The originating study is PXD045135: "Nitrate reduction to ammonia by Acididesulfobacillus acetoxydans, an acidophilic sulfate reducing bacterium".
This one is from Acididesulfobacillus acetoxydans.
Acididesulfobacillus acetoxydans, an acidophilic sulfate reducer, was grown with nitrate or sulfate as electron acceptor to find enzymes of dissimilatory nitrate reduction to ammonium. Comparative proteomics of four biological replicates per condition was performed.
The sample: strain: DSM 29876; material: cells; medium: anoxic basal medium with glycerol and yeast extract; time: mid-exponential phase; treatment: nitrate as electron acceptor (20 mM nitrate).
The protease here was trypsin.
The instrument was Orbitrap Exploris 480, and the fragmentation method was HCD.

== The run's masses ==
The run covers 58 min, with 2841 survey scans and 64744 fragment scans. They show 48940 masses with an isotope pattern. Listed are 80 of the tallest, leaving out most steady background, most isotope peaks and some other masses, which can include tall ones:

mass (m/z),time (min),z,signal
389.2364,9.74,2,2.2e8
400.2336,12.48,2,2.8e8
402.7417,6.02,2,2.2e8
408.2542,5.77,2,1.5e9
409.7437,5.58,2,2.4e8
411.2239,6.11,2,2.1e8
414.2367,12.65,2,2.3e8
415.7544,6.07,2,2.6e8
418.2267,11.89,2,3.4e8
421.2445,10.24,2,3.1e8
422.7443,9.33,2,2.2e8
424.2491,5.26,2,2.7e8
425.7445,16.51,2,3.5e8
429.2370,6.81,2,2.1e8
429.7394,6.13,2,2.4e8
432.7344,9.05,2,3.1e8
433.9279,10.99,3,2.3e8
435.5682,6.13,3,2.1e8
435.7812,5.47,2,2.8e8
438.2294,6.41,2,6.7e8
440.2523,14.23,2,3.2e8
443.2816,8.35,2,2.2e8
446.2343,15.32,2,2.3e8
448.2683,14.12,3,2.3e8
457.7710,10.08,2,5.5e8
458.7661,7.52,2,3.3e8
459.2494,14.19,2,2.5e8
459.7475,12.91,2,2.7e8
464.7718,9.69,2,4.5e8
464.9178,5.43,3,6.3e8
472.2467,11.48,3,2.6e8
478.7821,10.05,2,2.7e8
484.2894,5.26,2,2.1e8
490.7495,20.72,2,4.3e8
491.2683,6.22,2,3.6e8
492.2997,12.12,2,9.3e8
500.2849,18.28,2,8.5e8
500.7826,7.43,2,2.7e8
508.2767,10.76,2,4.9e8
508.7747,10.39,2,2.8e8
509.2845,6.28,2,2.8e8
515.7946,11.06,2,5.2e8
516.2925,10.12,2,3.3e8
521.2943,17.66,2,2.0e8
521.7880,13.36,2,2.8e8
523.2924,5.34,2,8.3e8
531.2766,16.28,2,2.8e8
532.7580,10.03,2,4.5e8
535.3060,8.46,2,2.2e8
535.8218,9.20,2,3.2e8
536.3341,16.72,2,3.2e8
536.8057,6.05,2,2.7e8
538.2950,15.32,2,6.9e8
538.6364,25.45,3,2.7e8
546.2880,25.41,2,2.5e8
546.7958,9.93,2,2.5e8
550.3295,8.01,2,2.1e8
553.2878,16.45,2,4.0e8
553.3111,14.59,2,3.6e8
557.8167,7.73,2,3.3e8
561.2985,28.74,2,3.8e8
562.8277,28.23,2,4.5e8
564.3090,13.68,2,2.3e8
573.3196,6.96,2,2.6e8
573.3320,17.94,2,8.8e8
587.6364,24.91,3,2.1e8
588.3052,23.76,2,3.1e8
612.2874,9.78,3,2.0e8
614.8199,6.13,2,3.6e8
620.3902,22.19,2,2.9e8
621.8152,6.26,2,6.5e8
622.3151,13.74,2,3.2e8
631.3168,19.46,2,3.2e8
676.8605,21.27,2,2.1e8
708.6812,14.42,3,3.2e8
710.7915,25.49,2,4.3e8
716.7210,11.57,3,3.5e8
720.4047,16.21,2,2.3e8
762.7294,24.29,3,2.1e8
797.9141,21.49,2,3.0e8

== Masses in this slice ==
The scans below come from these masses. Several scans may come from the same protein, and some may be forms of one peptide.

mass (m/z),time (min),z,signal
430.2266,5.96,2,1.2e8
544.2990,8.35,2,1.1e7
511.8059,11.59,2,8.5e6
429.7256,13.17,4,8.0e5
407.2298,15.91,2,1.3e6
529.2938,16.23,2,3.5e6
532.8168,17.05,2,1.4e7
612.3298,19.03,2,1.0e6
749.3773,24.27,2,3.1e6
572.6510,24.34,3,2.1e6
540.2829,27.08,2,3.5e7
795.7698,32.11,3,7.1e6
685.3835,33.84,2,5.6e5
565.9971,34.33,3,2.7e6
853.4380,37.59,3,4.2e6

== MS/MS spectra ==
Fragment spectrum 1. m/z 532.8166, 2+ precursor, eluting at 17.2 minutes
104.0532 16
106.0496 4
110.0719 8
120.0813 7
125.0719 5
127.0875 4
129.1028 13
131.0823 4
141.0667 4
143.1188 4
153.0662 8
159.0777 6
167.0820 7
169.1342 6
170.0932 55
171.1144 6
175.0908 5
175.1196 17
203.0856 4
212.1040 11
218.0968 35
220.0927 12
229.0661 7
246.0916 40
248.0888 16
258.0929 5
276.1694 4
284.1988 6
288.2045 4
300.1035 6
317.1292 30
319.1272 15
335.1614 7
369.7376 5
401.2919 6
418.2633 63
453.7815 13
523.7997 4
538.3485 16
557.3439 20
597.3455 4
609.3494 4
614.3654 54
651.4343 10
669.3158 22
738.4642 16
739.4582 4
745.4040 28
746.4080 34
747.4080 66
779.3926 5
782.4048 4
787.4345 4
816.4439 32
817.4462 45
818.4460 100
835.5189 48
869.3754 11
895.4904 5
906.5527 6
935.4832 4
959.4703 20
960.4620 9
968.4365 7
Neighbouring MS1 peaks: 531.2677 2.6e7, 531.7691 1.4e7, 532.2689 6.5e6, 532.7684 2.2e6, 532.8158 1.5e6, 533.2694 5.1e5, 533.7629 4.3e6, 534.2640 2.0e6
Assignments: [(175.12, "y1 +R"), (288.20, "y2 +L"), (401.29, "y3 +I"), (538.35, "y4 +H"), (651.43, "y5 +L"), (738.46, "y6 +S"), (369.74, "y6 2+"), (835.52, "y7 +P"), (418.26, "y7 2+"), (906.55, "y8 +A"), (453.78, "y8 2+"), (159.08, "b2 +AS"), (141.07, "b2-H2O"), (212.10, "b3-H2O"), (131.08, "a2"), (110.07, "imm. H")]
Peptide call: ASAPSLHILR
Probability correct: 99%
Alternative assignments: -
From: Stage IV sporulation protein A (DEACI_2607, A0A8S0Y3G1)
Apparently also in the isolation window: NMAMGPALTR, 2+, precursor 531.27. Ions: b2 246.09, y2 276.17, b3 317.13, y5 557.34, y6 614.37, y7 745.40, y8 816.44

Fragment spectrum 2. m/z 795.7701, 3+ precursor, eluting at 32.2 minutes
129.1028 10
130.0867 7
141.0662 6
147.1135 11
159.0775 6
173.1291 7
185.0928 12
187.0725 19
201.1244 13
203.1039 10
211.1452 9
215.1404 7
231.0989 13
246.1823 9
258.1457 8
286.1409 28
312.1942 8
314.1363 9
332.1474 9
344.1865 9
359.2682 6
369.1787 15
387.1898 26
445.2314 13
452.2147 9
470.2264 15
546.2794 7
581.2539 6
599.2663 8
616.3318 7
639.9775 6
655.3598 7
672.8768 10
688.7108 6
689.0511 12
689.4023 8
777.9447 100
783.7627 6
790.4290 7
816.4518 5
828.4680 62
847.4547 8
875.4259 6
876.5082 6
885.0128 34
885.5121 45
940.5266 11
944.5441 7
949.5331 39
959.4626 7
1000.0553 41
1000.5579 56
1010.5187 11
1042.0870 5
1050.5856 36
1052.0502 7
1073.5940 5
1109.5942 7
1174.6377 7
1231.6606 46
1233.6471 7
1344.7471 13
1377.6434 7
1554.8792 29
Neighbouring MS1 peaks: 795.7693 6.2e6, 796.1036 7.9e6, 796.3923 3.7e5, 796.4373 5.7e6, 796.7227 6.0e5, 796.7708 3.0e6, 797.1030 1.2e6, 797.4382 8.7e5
Assignments: [(147.11, "y1 +K"), (246.18, "y2 +V"), (359.27, "y3 +L"), (816.45, "y7"), (944.54, "y8 +K"), (1073.59, "y9 +E"), (1174.64, "y10 +T"), (1231.66, "y11 +G"), (616.33, "y11 2+"), (1344.75, "y12 +I"), (672.88, "y12 2+"), (1554.88, "y14 +PL"), (777.94, "y14 2+"), (828.47, "y15 2+ +T"), (885.01, "y16 2+ +I"), (949.53, "y17 2+ +E"), (1000.06, "y18 2+ +T"), (1050.59, "y19 2+ +T"), (187.07, "b2 +AD"), (286.14, "b3 +V"), (387.19, "b4 +T"), (129.10, "y1-H2O"), (130.09, "y1-NH3"), (940.53, "y17-H2O 2+"), (369.18, "b4-H2O"), (470.23, "b5-H2O"), (599.27, "b6-H2O"), (159.08, "a2"), (258.15, "a3"), (173.13, "internal VT-CO"), (185.09, "internal TT-H2O"), (201.12, "internal VT"), (203.10, "internal TT"), (211.15, "internal PL"), (215.14, "internal IT"), (231.10, "internal TE"), (312.19, "internal ITP"), (314.14, "internal TTE-H2O"), (332.15, "internal TTE"), (344.19, "internal TEI"), (445.23, "internal TTEI"), (885.51, "y16 2+ 13C"), (1000.56, "y18 2+ 13C")]
Peptide call: ADVTTEITPLIGTEKQAEELVK
Probability correct: 99%
Alternative assignments: -
From: Stage IV sporulation protein A (DEACI_2607, A0A8S0Y3G1)

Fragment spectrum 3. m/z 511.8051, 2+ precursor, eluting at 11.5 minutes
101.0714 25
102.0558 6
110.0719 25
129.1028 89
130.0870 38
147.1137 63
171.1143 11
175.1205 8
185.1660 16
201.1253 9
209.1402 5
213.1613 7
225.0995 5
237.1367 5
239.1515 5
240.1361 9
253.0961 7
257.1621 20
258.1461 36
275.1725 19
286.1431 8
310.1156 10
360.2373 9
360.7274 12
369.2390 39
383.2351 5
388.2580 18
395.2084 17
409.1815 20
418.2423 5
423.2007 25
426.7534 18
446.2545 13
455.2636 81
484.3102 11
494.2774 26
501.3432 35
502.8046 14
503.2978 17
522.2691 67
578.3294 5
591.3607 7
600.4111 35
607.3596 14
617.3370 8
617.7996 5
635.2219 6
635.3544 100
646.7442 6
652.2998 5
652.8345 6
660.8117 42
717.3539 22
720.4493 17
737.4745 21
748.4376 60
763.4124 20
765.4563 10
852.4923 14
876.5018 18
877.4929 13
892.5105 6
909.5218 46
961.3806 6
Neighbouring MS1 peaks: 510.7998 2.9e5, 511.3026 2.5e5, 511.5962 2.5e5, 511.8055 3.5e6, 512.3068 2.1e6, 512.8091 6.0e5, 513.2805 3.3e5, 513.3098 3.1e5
Assignments: [(147.11, "y1 +K"), (275.17, "y2 +Q"), (388.26, "y3 +L"), (501.34, "y4 +L"), (600.41, "y5 +V"), (737.47, "y6 +H"), (369.24, "y6 2+"), (852.49, "y7 +D"), (426.75, "y7 2+"), (909.52, "y8 +G"), (455.26, "y8 2+"), (171.11, "b2 +IG"), (286.14, "b3 +D"), (423.20, "b4 +H"), (522.27, "b5 +V"), (635.35, "b6 +L"), (748.44, "b7 +L"), (876.50, "b8 +Q"), (129.10, "y1-H2O"), (130.09, "y1-NH3"), (257.16, "y2-H2O"), (484.31, "y4-NH3"), (720.45, "y6-NH3"), (360.73, "y6-NH3 2+"), (418.24, "y7-NH3 2+"), (446.25, "y8-H2O 2+"), (258.15, "a3"), (395.21, "a4"), (494.28, "a5"), (607.36, "a6"), (502.80, "p-H2O 2+"), (503.30, "p-NH3 2+"), (185.17, "internal VL-CO"), (209.14, "internal HV-CO"), (213.16, "internal VL"), (225.10, "internal DH-CO"), (237.14, "internal HV"), (253.10, "internal DH"), (310.12, "internal GDH"), (101.07, "imm. Q"), (110.07, "imm. H")]
Peptide call: IGDHVLLQK
Probability correct: 99%
Alternative assignments: -
From: DNA ligase (ligA, A0A8S0XZ62)

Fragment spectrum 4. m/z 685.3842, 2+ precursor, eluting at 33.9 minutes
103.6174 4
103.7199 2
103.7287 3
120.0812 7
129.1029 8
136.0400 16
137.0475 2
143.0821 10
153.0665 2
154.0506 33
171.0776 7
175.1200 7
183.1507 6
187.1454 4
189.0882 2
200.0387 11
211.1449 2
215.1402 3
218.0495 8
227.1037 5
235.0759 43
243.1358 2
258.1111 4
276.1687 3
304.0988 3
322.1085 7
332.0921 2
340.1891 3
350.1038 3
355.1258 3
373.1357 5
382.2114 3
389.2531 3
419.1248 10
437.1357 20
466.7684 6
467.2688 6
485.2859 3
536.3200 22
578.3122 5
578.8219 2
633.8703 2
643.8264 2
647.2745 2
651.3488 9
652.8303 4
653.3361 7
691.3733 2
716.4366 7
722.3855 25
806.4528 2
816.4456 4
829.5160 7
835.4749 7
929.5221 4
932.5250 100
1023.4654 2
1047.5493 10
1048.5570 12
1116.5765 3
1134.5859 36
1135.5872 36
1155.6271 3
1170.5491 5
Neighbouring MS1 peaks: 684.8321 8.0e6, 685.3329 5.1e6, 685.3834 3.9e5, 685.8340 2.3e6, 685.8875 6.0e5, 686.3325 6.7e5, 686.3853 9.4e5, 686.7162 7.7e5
Assignments: [(175.12, "y1 +R"), (485.29, "y5"), (816.45, "y8 +MSL"), (929.52, "y9 +L"), (1155.63, "y11 +PE"), (578.31, "y11 2+"), (215.14, "b2 +TL"), (187.15, "a2")]
Peptide call: TLPELMSLPGVGR
Probability correct: 90%
Alternative assignments: -
From: Endonuclease III (nth, A0A8S0W2W1)
Apparently also in the isolation window: SM(+15.99)SDPIADFLTR, 2+, precursor 684.83. Ions: b2 235.08, y2 276.17, b3 322.11, y3 389.25, b4 437.14, y4 536.32, b6 647.27, y5 651.35, y6 722.39, y7 835.47, y8 932.53, y9 1047.55, y10 1134.59

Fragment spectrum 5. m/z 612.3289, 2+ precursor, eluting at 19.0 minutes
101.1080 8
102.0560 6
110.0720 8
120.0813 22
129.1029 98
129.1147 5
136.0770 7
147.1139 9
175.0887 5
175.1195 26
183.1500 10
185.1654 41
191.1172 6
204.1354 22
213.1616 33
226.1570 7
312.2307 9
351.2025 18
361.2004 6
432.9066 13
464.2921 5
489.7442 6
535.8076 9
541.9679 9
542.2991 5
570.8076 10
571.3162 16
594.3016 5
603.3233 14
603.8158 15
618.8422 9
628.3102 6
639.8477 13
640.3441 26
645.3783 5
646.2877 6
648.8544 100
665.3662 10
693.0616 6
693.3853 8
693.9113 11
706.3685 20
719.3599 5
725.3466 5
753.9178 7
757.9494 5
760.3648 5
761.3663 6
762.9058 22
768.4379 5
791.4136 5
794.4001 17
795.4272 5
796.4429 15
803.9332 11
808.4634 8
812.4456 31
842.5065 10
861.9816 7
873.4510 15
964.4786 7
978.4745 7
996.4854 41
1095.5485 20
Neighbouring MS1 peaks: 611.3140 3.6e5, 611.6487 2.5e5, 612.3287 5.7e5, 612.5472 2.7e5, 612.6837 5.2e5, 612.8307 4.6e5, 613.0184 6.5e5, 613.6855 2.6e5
Assignments: [(147.11, "y1 +K"), (204.14, "y2 +G"), (351.20, "y3 +F"), (464.29, "y4 +I"), (665.37, "y6 +SN"), (794.40, "y7 +E"), (996.49, "y8 +W(+15.99)"), (1095.55, "y9 +V"), (760.36, "b6"), (873.45, "b7 +I"), (129.10, "y1-H2O"), (978.47, "y8-H2O"), (489.74, "y8-H2O 2+"), (628.31, "b5-H2O"), (101.11, "a1"), (603.32, "p-H2O 2+"), (603.82, "p-NH3 2+"), (102.06, "imm. E"), (120.08, "imm. F")]
Peptide call: KVW(+15.99)ESNIFGK
Probability correct: 90%
Alternative assignments: -
From: Stage IV sporulation protein A (DEACI_2607, A0A8S0Y3G1)

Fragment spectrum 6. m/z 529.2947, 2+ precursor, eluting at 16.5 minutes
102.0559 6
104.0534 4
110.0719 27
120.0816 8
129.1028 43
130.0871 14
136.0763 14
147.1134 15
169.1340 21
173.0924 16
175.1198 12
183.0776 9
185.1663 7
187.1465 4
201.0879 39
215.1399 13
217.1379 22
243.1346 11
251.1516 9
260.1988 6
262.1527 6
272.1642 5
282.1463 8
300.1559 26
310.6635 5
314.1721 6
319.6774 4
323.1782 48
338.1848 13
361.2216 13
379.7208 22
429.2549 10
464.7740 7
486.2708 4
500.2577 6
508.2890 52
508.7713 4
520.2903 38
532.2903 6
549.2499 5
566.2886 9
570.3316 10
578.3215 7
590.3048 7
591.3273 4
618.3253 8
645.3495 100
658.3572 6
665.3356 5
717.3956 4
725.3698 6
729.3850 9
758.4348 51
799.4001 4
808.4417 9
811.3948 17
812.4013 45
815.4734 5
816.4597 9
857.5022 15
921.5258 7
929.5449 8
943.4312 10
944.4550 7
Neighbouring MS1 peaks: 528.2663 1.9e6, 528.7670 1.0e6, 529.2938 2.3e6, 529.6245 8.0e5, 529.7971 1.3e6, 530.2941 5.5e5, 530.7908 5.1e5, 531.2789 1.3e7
Assignments: [(175.12, "y1 +R"), (262.15, "y2 +S"), (361.22, "y3 +V"), (508.29, "y4 +F"), (645.35, "y5 +H"), (323.18, "y5 2+"), (758.43, "y6 +I"), (379.72, "y6 2+"), (857.50, "y7 +V"), (429.25, "y7 2+"), (464.77, "y8 2+ +A"), (201.09, "b2 +EA"), (300.16, "b3 +V"), (314.17, "y5-H2O 2+"), (183.08, "b2-H2O"), (282.15, "b3-H2O"), (532.29, "b5-H2O"), (102.06, "a1"), (173.09, "a2"), (272.16, "a3"), (520.29, "p-H2O 2+"), (251.15, "internal IH"), (110.07, "imm. H"), (120.08, "imm. F")]
Peptide call: EAVIHFVSR
Probability correct: 99%
Alternative assignments: -
From: DNA ligase (ligA, A0A8S0XZ62)
Apparently also in the isolation window: KTSNPHITHYFIK, 3+, precursor 529.29. Ions: y1 147.11, y2 260.20, y4 570.33, b6 665.34, y6 808.44, y7 921.53

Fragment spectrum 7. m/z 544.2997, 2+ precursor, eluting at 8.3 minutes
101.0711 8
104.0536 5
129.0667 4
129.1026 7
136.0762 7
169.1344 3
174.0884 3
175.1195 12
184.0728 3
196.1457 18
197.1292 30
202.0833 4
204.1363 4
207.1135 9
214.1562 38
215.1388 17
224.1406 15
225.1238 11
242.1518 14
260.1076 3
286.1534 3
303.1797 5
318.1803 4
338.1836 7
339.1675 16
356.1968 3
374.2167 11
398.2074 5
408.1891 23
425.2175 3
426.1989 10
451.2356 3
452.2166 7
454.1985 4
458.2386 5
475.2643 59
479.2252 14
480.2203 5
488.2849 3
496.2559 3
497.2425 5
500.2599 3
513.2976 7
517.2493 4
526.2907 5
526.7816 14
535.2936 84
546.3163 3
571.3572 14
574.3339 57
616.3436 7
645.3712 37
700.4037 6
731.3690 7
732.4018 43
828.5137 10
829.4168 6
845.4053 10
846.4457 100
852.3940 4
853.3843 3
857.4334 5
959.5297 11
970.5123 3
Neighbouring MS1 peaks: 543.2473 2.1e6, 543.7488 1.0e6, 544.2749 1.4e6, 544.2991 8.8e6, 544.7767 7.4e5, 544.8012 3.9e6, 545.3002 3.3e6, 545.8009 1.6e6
Assignments: [(175.12, "y1 +R"), (303.18, "y2 +Q"), (374.22, "y3 +A"), (475.26, "y4 +T"), (574.33, "y5 +V"), (645.37, "y6 +A"), (732.40, "y7 +S"), (846.45, "y8 +N"), (959.53, "y9 +L"), (242.15, "b2 +QL"), (356.20, "b3 +N"), (286.15, "y2-NH3"), (458.24, "y4-NH3"), (829.42, "y8-NH3"), (224.14, "b2-H2O"), (225.12, "b2-NH3"), (338.18, "b3-H2O"), (339.17, "b3-NH3"), (425.22, "b4-H2O"), (426.20, "b4-NH3"), (496.26, "b5-H2O"), (497.24, "b5-NH3"), (101.07, "a1"), (214.16, "a2"), (535.29, "p-H2O 2+"), (174.09, "internal NS-CO"), (184.07, "internal NS-H2O"), (202.08, "internal NS")]
Peptide call: QLNSAVTAQR
Probability correct: 99%
Alternative assignments: -
From: DNA ligase (ligA, A0A8S0XZ62)

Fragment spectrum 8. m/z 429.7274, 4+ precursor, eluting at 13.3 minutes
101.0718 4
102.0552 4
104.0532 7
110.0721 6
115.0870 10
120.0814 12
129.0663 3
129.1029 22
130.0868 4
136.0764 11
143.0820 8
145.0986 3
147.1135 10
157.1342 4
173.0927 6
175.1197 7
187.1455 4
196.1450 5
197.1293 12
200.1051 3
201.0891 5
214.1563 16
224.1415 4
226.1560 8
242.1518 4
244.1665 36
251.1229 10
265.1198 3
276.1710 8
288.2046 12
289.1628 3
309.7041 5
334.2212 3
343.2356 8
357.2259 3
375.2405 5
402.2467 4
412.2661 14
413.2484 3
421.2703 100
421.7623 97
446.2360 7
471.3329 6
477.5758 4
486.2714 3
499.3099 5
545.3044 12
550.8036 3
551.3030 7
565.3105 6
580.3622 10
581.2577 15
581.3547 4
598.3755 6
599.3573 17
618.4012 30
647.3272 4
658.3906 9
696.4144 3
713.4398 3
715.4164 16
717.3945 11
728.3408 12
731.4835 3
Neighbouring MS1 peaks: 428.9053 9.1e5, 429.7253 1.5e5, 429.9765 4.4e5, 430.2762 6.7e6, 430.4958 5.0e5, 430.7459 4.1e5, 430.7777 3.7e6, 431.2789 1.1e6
Assignments: [(175.12, "y1 +R"), (288.20, "y2 +I"), (717.39, "y6"), (647.33, "y11 2+"), (477.58, "y12 3+ +H"), (173.09, "b2 +AT"), (145.10, "a2"), (102.06, "imm. E"), (110.07, "imm. H"), (136.08, "imm. Y")]
Peptide call: ATLHNADYIGEKDIR
Probability correct: 90%
Alternative assignments: -
From: DNA ligase (ligA, A0A8S0XZ62)
Apparently also in the isolation window: QIFKVPK, 2+, precursor 430.28. Ions: y1 147.11, b2 242.15, y2 244.17, y3 343.24, y4 471.33, y5 618.40, b6 713.44, y6 731.48

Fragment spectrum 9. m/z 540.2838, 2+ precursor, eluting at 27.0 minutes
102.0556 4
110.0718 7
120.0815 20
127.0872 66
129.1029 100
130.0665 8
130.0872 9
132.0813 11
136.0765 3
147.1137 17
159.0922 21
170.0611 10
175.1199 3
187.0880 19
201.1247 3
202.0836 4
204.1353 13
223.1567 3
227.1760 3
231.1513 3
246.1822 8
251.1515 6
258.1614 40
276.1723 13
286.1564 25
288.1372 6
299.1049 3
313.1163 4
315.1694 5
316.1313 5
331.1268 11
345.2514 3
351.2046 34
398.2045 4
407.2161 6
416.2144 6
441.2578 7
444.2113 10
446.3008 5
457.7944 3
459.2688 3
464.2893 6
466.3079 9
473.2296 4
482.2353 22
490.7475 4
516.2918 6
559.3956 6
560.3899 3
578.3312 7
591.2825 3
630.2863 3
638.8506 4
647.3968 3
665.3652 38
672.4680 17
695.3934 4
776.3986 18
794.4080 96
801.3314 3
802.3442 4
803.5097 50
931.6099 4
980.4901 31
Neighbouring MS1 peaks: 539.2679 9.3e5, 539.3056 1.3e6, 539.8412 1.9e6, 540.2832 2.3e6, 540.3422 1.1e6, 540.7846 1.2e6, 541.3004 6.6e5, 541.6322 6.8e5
Compared with scan 5, this peptide measures about 144.09 Da lighter. Recurring here: that scan's y1, y2, y3, y4, y6 and y7.
Assignments: [(147.11, "y1 +K"), (204.14, "y2 +G"), (351.20, "y3 +F"), (464.29, "y4 +I"), (578.33, "y5 +N"), (665.37, "y6 +S"), (794.41, "y7 +E"), (980.49, "y8 +W"), (490.75, "y8 2+"), (286.16, "b2 +VW"), (129.10, "y1-H2O"), (130.09, "y1-NH3"), (776.40, "y7-H2O"), (482.24, "y8-NH3 2+"), (258.16, "a2"), (202.08, "internal SN"), (288.14, "internal WE-CO"), (313.12, "internal ESN-H2O"), (315.17, "internal SNI"), (316.13, "internal WE"), (331.13, "internal ESN"), (444.21, "internal ESNI"), (102.06, "imm. E"), (120.08, "imm. F"), (159.09, "imm. W")]
Peptide call: VWESNIFGK
Probability correct: 99%
Alternative assignments: -
From: Stage IV sporulation protein A (DEACI_2607, A0A8S0Y3G1)
Apparently also in the isolation window: FKMLLTVVK, 2+, precursor 539.84. Ions: y2 246.18, b2 276.17, y3 345.25, b3 407.22, y4 446.30, y6 672.47, y7 803.51, y8 931.61

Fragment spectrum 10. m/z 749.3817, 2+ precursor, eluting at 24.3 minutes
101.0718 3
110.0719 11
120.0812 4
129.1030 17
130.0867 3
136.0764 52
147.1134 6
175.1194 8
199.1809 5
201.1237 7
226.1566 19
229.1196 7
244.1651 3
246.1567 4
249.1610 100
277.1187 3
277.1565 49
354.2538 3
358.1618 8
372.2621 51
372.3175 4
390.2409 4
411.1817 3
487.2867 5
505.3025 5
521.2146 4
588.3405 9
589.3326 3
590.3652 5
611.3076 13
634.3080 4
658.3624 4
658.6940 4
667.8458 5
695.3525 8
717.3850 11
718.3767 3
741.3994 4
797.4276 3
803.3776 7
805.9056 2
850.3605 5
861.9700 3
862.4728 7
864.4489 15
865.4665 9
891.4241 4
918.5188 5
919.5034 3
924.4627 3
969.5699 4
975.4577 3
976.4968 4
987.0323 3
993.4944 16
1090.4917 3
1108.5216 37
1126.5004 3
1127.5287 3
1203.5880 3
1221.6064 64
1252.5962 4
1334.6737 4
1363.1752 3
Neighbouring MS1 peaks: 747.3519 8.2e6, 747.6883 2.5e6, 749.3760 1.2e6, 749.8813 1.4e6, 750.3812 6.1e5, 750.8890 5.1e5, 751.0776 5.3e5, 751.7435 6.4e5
Assignments: [(147.11, "y1 +K"), (372.26, "y3 +PK"), (487.29, "y4 +D"), (588.34, "y5 +T"), (717.39, "y6 +E"), (864.45, "y7 +F"), (993.49, "y8 +E"), (1108.52, "y9 +D"), (1221.61, "y10 +L"), (611.31, "y10 2+"), (667.85, "y11 2+ +I"), (277.16, "b2 +YI"), (390.24, "b3 +L"), (634.31, "b5 +DE"), (1126.50, "b9"), (129.10, "y1-H2O"), (130.09, "y1-NH3"), (354.25, "y3-H2O"), (1203.59, "y10-H2O"), (249.16, "a2"), (201.12, "internal LD-CO"), (226.16, "internal PK"), (229.12, "internal LD"), (277.12, "internal EF"), (358.16, "internal LDE"), (120.08, "imm. F"), (136.08, "imm. Y")]
Peptide call: YILDEFETDPKK
Probability correct: 99%
Alternative assignments: -
From: Stage IV sporulation protein A (DEACI_2607, A0A8S0Y3G1)

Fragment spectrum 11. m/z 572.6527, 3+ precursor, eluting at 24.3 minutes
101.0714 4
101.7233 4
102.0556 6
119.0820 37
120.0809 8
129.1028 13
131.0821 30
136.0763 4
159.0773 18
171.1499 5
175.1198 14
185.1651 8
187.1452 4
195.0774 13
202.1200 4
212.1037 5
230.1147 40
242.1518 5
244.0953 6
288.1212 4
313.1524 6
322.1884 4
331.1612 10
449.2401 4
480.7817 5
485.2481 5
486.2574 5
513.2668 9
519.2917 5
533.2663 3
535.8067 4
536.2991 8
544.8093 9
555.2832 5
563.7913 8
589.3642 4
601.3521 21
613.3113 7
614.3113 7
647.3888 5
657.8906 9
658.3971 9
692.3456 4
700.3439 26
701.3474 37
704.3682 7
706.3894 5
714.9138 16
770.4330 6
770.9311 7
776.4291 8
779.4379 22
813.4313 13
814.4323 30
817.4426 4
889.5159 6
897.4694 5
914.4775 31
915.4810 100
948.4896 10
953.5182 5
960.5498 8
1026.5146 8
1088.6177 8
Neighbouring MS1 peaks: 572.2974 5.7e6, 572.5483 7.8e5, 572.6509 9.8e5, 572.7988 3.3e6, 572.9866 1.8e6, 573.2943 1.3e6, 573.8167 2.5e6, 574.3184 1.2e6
Assignments: [(175.12, "y1 +R"), (519.29, "y4 +SKE"), (647.39, "y5 +K"), (776.43, "y6 +E"), (889.52, "y7 +I"), (960.55, "y8 +A"), (480.78, "y8 2+"), (1088.62, "y9 +Q"), (544.81, "y9 2+"), (601.35, "y10 2+ +L"), (657.89, "y11 2+ +L"), (714.91, "y12 2+ +N"), (779.44, "y13 2+ +E"), (159.08, "b2 +SA"), (288.12, "b3 +E"), (535.81, "y9-H2O 2+"), (536.30, "y9-NH3 2+"), (770.43, "y13-H2O 2+"), (770.93, "y13-NH3 2+"), (131.08, "a2"), (101.07, "imm. Q"), (102.06, "imm. E"), (658.40, "y11 2+ 13C")]
Peptide call: SAENLLQAIEKSKER
Probability correct: 99%
Alternative assignments: -
From: DNA ligase (ligA, A0A8S0XZ62)
Apparently also in the isolation window: TQTLSQYFR, 2+, precursor 572.30. Ions: b2 230.11, y2 322.19, b3 331.16, y4 613.31, y5 700.34, y6 813.43, y7 914.48

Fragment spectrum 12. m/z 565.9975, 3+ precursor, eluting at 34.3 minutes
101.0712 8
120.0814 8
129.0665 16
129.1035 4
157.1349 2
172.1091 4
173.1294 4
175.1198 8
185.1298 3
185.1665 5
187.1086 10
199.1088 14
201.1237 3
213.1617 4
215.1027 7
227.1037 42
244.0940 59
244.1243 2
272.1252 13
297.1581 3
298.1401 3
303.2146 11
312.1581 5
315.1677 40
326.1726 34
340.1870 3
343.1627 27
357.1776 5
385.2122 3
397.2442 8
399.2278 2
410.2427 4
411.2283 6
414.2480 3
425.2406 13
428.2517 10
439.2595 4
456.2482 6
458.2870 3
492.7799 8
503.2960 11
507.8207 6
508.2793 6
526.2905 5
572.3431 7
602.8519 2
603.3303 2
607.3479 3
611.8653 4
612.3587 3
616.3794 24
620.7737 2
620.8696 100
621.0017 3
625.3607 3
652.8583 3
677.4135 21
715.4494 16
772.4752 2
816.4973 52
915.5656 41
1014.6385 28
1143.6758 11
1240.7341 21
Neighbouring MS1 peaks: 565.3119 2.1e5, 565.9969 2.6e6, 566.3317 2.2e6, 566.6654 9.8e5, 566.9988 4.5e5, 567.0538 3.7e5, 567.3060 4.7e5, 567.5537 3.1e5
Assignments: [(175.12, "y1 +R"), (303.21, "y2 +K"), (503.30, "y4 +AE"), (616.38, "y5 +L"), (715.45, "y6 +V"), (816.50, "y7 +T"), (915.57, "y8 +V"), (458.29, "y8 2+"), (1014.64, "y9 +V"), (507.82, "y9 2+"), (1143.68, "y10 +E"), (572.34, "y10 2+"), (1240.73, "y11 +P"), (620.87, "y11 2+"), (677.41, "y12 2+ +I"), (129.07, "b2 +AG"), (244.09, "b3 +D"), (343.16, "b4 +V"), (456.25, "b5 +I"), (414.25, "y3-H2O"), (611.87, "y11-H2O 2+"), (612.36, "y11-NH3 2+"), (101.07, "a2"), (315.17, "a4"), (428.25, "a5"), (157.13, "internal LA-CO"), (173.13, "internal VT-CO"), (185.13, "internal LA"), (185.17, "internal VI-CO"), (187.11, "internal DV-CO"), (199.11, "internal PE-CO"), (201.12, "internal VT"), (213.16, "internal VI"), (215.10, "internal DV"), (227.10, "internal PE"), (272.13, "internal GDV"), (326.17, "internal PEV"), (340.19, "internal IPE"), (385.21, "internal GDVI"), (425.24, "internal DVIP"), (439.26, "internal VIPE"), (526.29, "internal PEVVT"), (625.36, "internal PEVVTV")]
Peptide call: AGDVIPEVVTVLAEKR
Probability correct: 99%
Alternative assignments: -
From: DNA ligase (ligA, A0A8S0XZ62)

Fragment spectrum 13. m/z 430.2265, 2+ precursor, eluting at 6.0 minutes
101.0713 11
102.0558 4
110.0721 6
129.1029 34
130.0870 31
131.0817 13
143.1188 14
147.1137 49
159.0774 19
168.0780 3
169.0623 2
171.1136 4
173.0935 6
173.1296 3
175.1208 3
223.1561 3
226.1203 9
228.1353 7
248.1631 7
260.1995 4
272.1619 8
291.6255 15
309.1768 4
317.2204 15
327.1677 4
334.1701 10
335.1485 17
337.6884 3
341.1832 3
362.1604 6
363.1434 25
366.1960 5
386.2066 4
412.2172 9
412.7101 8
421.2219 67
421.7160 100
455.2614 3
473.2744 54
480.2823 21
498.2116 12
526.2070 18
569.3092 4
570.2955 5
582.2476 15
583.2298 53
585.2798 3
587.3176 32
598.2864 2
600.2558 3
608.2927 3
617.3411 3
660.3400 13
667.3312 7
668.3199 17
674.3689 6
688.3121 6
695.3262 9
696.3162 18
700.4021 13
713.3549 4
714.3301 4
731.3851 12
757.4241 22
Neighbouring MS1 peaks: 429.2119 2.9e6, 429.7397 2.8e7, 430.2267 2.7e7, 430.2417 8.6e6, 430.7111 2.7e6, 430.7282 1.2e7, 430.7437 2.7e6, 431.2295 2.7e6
Assignments: [(147.11, "y1 +K"), (260.20, "y2 +I"), (317.22, "y3 +G"), (480.28, "y4 +Y"), (617.34, "y5 +H"), (309.18, "y5 2+"), (674.37, "y6 +G"), (337.69, "y6 2+"), (731.39, "y7 +G"), (366.20, "y7 2+"), (600.26, "b6"), (713.35, "b7 +I"), (129.10, "y1-H2O"), (130.09, "y1-NH3"), (168.08, "b2-H2O"), (169.06, "b2-NH3"), (362.16, "b4-H2O"), (363.14, "b4-NH3"), (526.21, "b5-NH3"), (582.25, "b6-H2O"), (583.23, "b6-NH3"), (291.63, "b6-H2O 2+"), (695.33, "b7-H2O"), (696.32, "b7-NH3"), (101.07, "a1"), (421.22, "p-H2O 2+"), (421.72, "p-NH3 2+"), (143.12, "internal GI-CO"), (171.11, "internal GI"), (110.07, "imm. H")]
Peptide call: QGGHYGIK
Probability correct: 99%
Alternative assignments: -
From: Stage IV sporulation protein A (DEACI_2607, A0A8S0Y3G1)
Apparently also in the isolation window: TGLNPQTK, 2+, precursor 429.74. Ions: b2 159.08, y2 248.16, b3 272.16, b4 386.21, y4 473.27, y5 587.32, y6 700.40, y7 757.42

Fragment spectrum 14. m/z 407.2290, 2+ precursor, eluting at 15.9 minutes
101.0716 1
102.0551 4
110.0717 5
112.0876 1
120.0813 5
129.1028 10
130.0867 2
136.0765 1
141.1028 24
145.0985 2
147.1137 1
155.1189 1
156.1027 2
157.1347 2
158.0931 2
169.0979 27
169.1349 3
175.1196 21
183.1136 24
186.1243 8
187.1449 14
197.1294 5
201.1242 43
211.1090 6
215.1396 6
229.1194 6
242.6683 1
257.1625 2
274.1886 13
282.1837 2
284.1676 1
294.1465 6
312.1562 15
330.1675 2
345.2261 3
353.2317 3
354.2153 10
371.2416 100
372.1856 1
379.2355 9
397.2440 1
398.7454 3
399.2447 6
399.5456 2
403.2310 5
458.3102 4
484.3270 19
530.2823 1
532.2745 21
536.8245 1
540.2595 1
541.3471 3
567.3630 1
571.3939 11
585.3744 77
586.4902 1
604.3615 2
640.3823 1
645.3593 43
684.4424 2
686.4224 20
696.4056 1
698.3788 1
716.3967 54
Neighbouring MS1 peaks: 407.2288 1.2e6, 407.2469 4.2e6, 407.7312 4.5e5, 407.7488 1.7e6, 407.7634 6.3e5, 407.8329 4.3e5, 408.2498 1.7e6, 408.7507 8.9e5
Assignments: [(175.12, "y1 +R"), (274.19, "y2 +V"), (403.23, "y3 +E"), (532.27, "y4 +E"), (645.36, "y5 +I"), (716.40, "y6 +A"), (169.10, "b2 +PA"), (282.18, "b3 +I"), (158.09, "y1-NH3"), (257.16, "y2-NH3"), (141.10, "a2"), (102.06, "imm. E"), (112.09, "imm. R-NH3")]
Peptide call: PAIEEVR
Probability correct: 99%
Alternative assignments: -
From: Stage IV sporulation protein A (DEACI_2607, A0A8S0Y3G1)

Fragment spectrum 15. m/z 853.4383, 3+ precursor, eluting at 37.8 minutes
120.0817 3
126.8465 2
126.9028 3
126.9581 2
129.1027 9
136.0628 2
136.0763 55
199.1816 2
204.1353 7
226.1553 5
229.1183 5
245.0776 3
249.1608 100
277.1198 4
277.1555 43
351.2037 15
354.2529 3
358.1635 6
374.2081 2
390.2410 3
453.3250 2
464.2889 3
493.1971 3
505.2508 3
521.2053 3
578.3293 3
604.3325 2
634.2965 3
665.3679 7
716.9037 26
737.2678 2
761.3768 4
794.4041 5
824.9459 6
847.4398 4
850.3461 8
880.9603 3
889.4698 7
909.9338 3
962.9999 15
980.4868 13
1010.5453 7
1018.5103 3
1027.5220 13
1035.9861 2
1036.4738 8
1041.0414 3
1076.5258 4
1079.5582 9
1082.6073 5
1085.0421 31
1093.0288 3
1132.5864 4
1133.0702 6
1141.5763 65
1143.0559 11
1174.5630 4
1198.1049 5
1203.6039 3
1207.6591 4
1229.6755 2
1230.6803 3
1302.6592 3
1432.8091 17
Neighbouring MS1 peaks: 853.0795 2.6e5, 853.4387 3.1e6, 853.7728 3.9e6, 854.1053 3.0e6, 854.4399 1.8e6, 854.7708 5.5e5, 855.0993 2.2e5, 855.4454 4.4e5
Relative to scan 10, the neutral mass is about 1060.54 Da heavier. Shared peaks include scan 10's b2 and b3. Shifted by that mass, divided by the ion's charge: scan 10's y1 to 1207.66 (y10 here), y3 to 1432.81 (y12 here), y10 2+ to 1141.58 (y19 2+ here), y11 2+ to 1198.10 (y20 2+ here).
Assignments: [(204.14, "y2 +GK"), (351.20, "y3 +F"), (464.29, "y4 +I"), (578.33, "y5 +N"), (665.37, "y6 +S"), (794.40, "y7 +E"), (980.49, "y8 +W"), (1079.56, "y9 +V"), (1207.66, "y10 +K"), (604.33, "y10 2+"), (1432.81, "y12 +PK"), (716.90, "y12 2+"), (824.95, "y14 2+ +TD"), (889.47, "y15 2+ +E"), (963.00, "y16 2+ +F"), (1027.52, "y17 2+ +E"), (1085.04, "y18 2+ +D"), (1141.58, "y19 2+ +L"), (1198.10, "y20 2+ +I"), (277.16, "b2 +YI"), (390.24, "b3 +L"), (129.10, "y1-H2O"), (880.96, "y15-NH3 2+"), (1018.51, "y17-H2O 2+"), (1076.53, "y18-NH3 2+"), (1132.59, "y19-H2O 2+"), (1133.07, "y19-NH3 2+"), (249.16, "a2"), (847.44, "p-H2O 3+"), (226.16, "internal PK"), (229.12, "internal LD"), (245.08, "internal DE"), (277.12, "internal EF"), (354.25, "internal PKK"), (358.16, "internal LDE"), (493.20, "internal FETD"), (120.08, "imm. F"), (136.08, "imm. Y")]
Peptide call: YILDEFETDPKKVWESNIFGK
Probability correct: 99%
Alternative assignments: -
From: Stage IV sporulation protein A (DEACI_2607, A0A8S0Y3G1)

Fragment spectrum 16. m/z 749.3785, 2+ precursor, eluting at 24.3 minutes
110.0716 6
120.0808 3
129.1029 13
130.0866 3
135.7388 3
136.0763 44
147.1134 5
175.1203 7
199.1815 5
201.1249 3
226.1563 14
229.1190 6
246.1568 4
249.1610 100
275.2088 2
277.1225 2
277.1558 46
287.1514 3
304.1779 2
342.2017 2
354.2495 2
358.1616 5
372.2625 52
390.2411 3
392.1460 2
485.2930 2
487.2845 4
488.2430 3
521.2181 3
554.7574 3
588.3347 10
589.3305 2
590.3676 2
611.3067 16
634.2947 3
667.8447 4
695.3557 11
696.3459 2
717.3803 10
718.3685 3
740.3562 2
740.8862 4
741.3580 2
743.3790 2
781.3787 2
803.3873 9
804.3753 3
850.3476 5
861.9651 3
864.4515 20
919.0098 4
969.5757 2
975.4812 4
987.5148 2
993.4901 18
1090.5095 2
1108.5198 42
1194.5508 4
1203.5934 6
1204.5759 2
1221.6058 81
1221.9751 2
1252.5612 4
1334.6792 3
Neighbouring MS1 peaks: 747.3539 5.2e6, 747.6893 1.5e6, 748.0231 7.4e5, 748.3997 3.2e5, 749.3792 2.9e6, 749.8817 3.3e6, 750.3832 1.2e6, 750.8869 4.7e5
Same precursor as scan 10 and at about the same time. The peaks in common include scan 10's y5, y6, y7, y8, y9, y10, y10 2+ and y11 2+.
Assignments: [(147.11, "y1 +K"), (275.21, "y2 +K"), (372.26, "y3 +P"), (487.28, "y4 +D"), (588.33, "y5 +T"), (717.38, "y6 +E"), (864.45, "y7 +F"), (993.49, "y8 +E"), (1108.52, "y9 +D"), (554.76, "y9 2+"), (1221.61, "y10 +L"), (611.31, "y10 2+"), (1334.68, "y11 +I"), (667.84, "y11 2+"), (277.16, "b2 +YI"), (390.24, "b3 +L"), (781.38, "b6 +DEF"), (129.10, "y1-H2O"), (130.09, "y1-NH3"), (354.25, "y3-H2O"), (975.48, "y8-H2O"), (488.24, "y8-H2O 2+"), (1090.51, "y9-H2O"), (1203.59, "y10-H2O"), (1204.58, "y10-NH3"), (249.16, "a2"), (201.12, "internal LD-CO"), (226.16, "internal PK"), (229.12, "internal LD"), (342.20, "internal ILD"), (358.16, "internal LDE"), (392.15, "internal DEF"), (120.08, "imm. F"), (136.08, "imm. Y")]
Peptide call: YILDEFETDPKK
Probability correct: 99%
Alternative assignments: -
From: Stage IV sporulation protein A (DEACI_2607, A0A8S0Y3G1)

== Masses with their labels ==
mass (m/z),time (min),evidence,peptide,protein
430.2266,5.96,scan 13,QGGHYGIK,Stage IV sporulation protein A (A0A8S0Y3G1)
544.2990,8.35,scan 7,QLNSAVTAQR,ligA
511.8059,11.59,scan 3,IGDHVLLQK,ligA
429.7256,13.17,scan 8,ATLHNADYIGEKDIR,ligA
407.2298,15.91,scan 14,PAIEEVR,Stage IV sporulation protein A (A0A8S0Y3G1)
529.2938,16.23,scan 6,EAVIHFVSR,ligA
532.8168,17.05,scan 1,ASAPSLHILR,Stage IV sporulation protein A (A0A8S0Y3G1)
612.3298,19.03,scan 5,KVW(+15.99)ESNIFGK,Stage IV sporulation protein A (A0A8S0Y3G1)
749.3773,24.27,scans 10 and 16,YILDEFETDPKK,Stage IV sporulation protein A (A0A8S0Y3G1)
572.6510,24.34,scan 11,SAENLLQAIEKSKER,ligA
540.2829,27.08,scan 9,VWESNIFGK,Stage IV sporulation protein A (A0A8S0Y3G1)
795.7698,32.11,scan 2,ADVTTEITPLIGTEKQAEELVK,Stage IV sporulation protein A (A0A8S0Y3G1)
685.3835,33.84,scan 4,TLPELMSLPGVGR,nth
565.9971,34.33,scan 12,AGDVIPEVVTVLAEKR,ligA
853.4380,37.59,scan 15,YILDEFETDPKKVWESNIFGK,Stage IV sporulation protein A (A0A8S0Y3G1)

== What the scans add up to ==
- Scans 1, 2, 5, 9, 10, 13, 14, 15 and 16: 8 peptides of Stage IV sporulation protein A (DEACI_2607, A0A8S0Y3G1). These scans cover residues 357-363, 387-394 and 397-449 of its 494 residues.
- Scans 3, 6, 7, 8, 11 and 12: 6 peptides of DNA ligase (ligA, A0A8S0XZ62). These scans cover residues 241-250, 387-426, 468-476 and 522-536 of its 713 residues.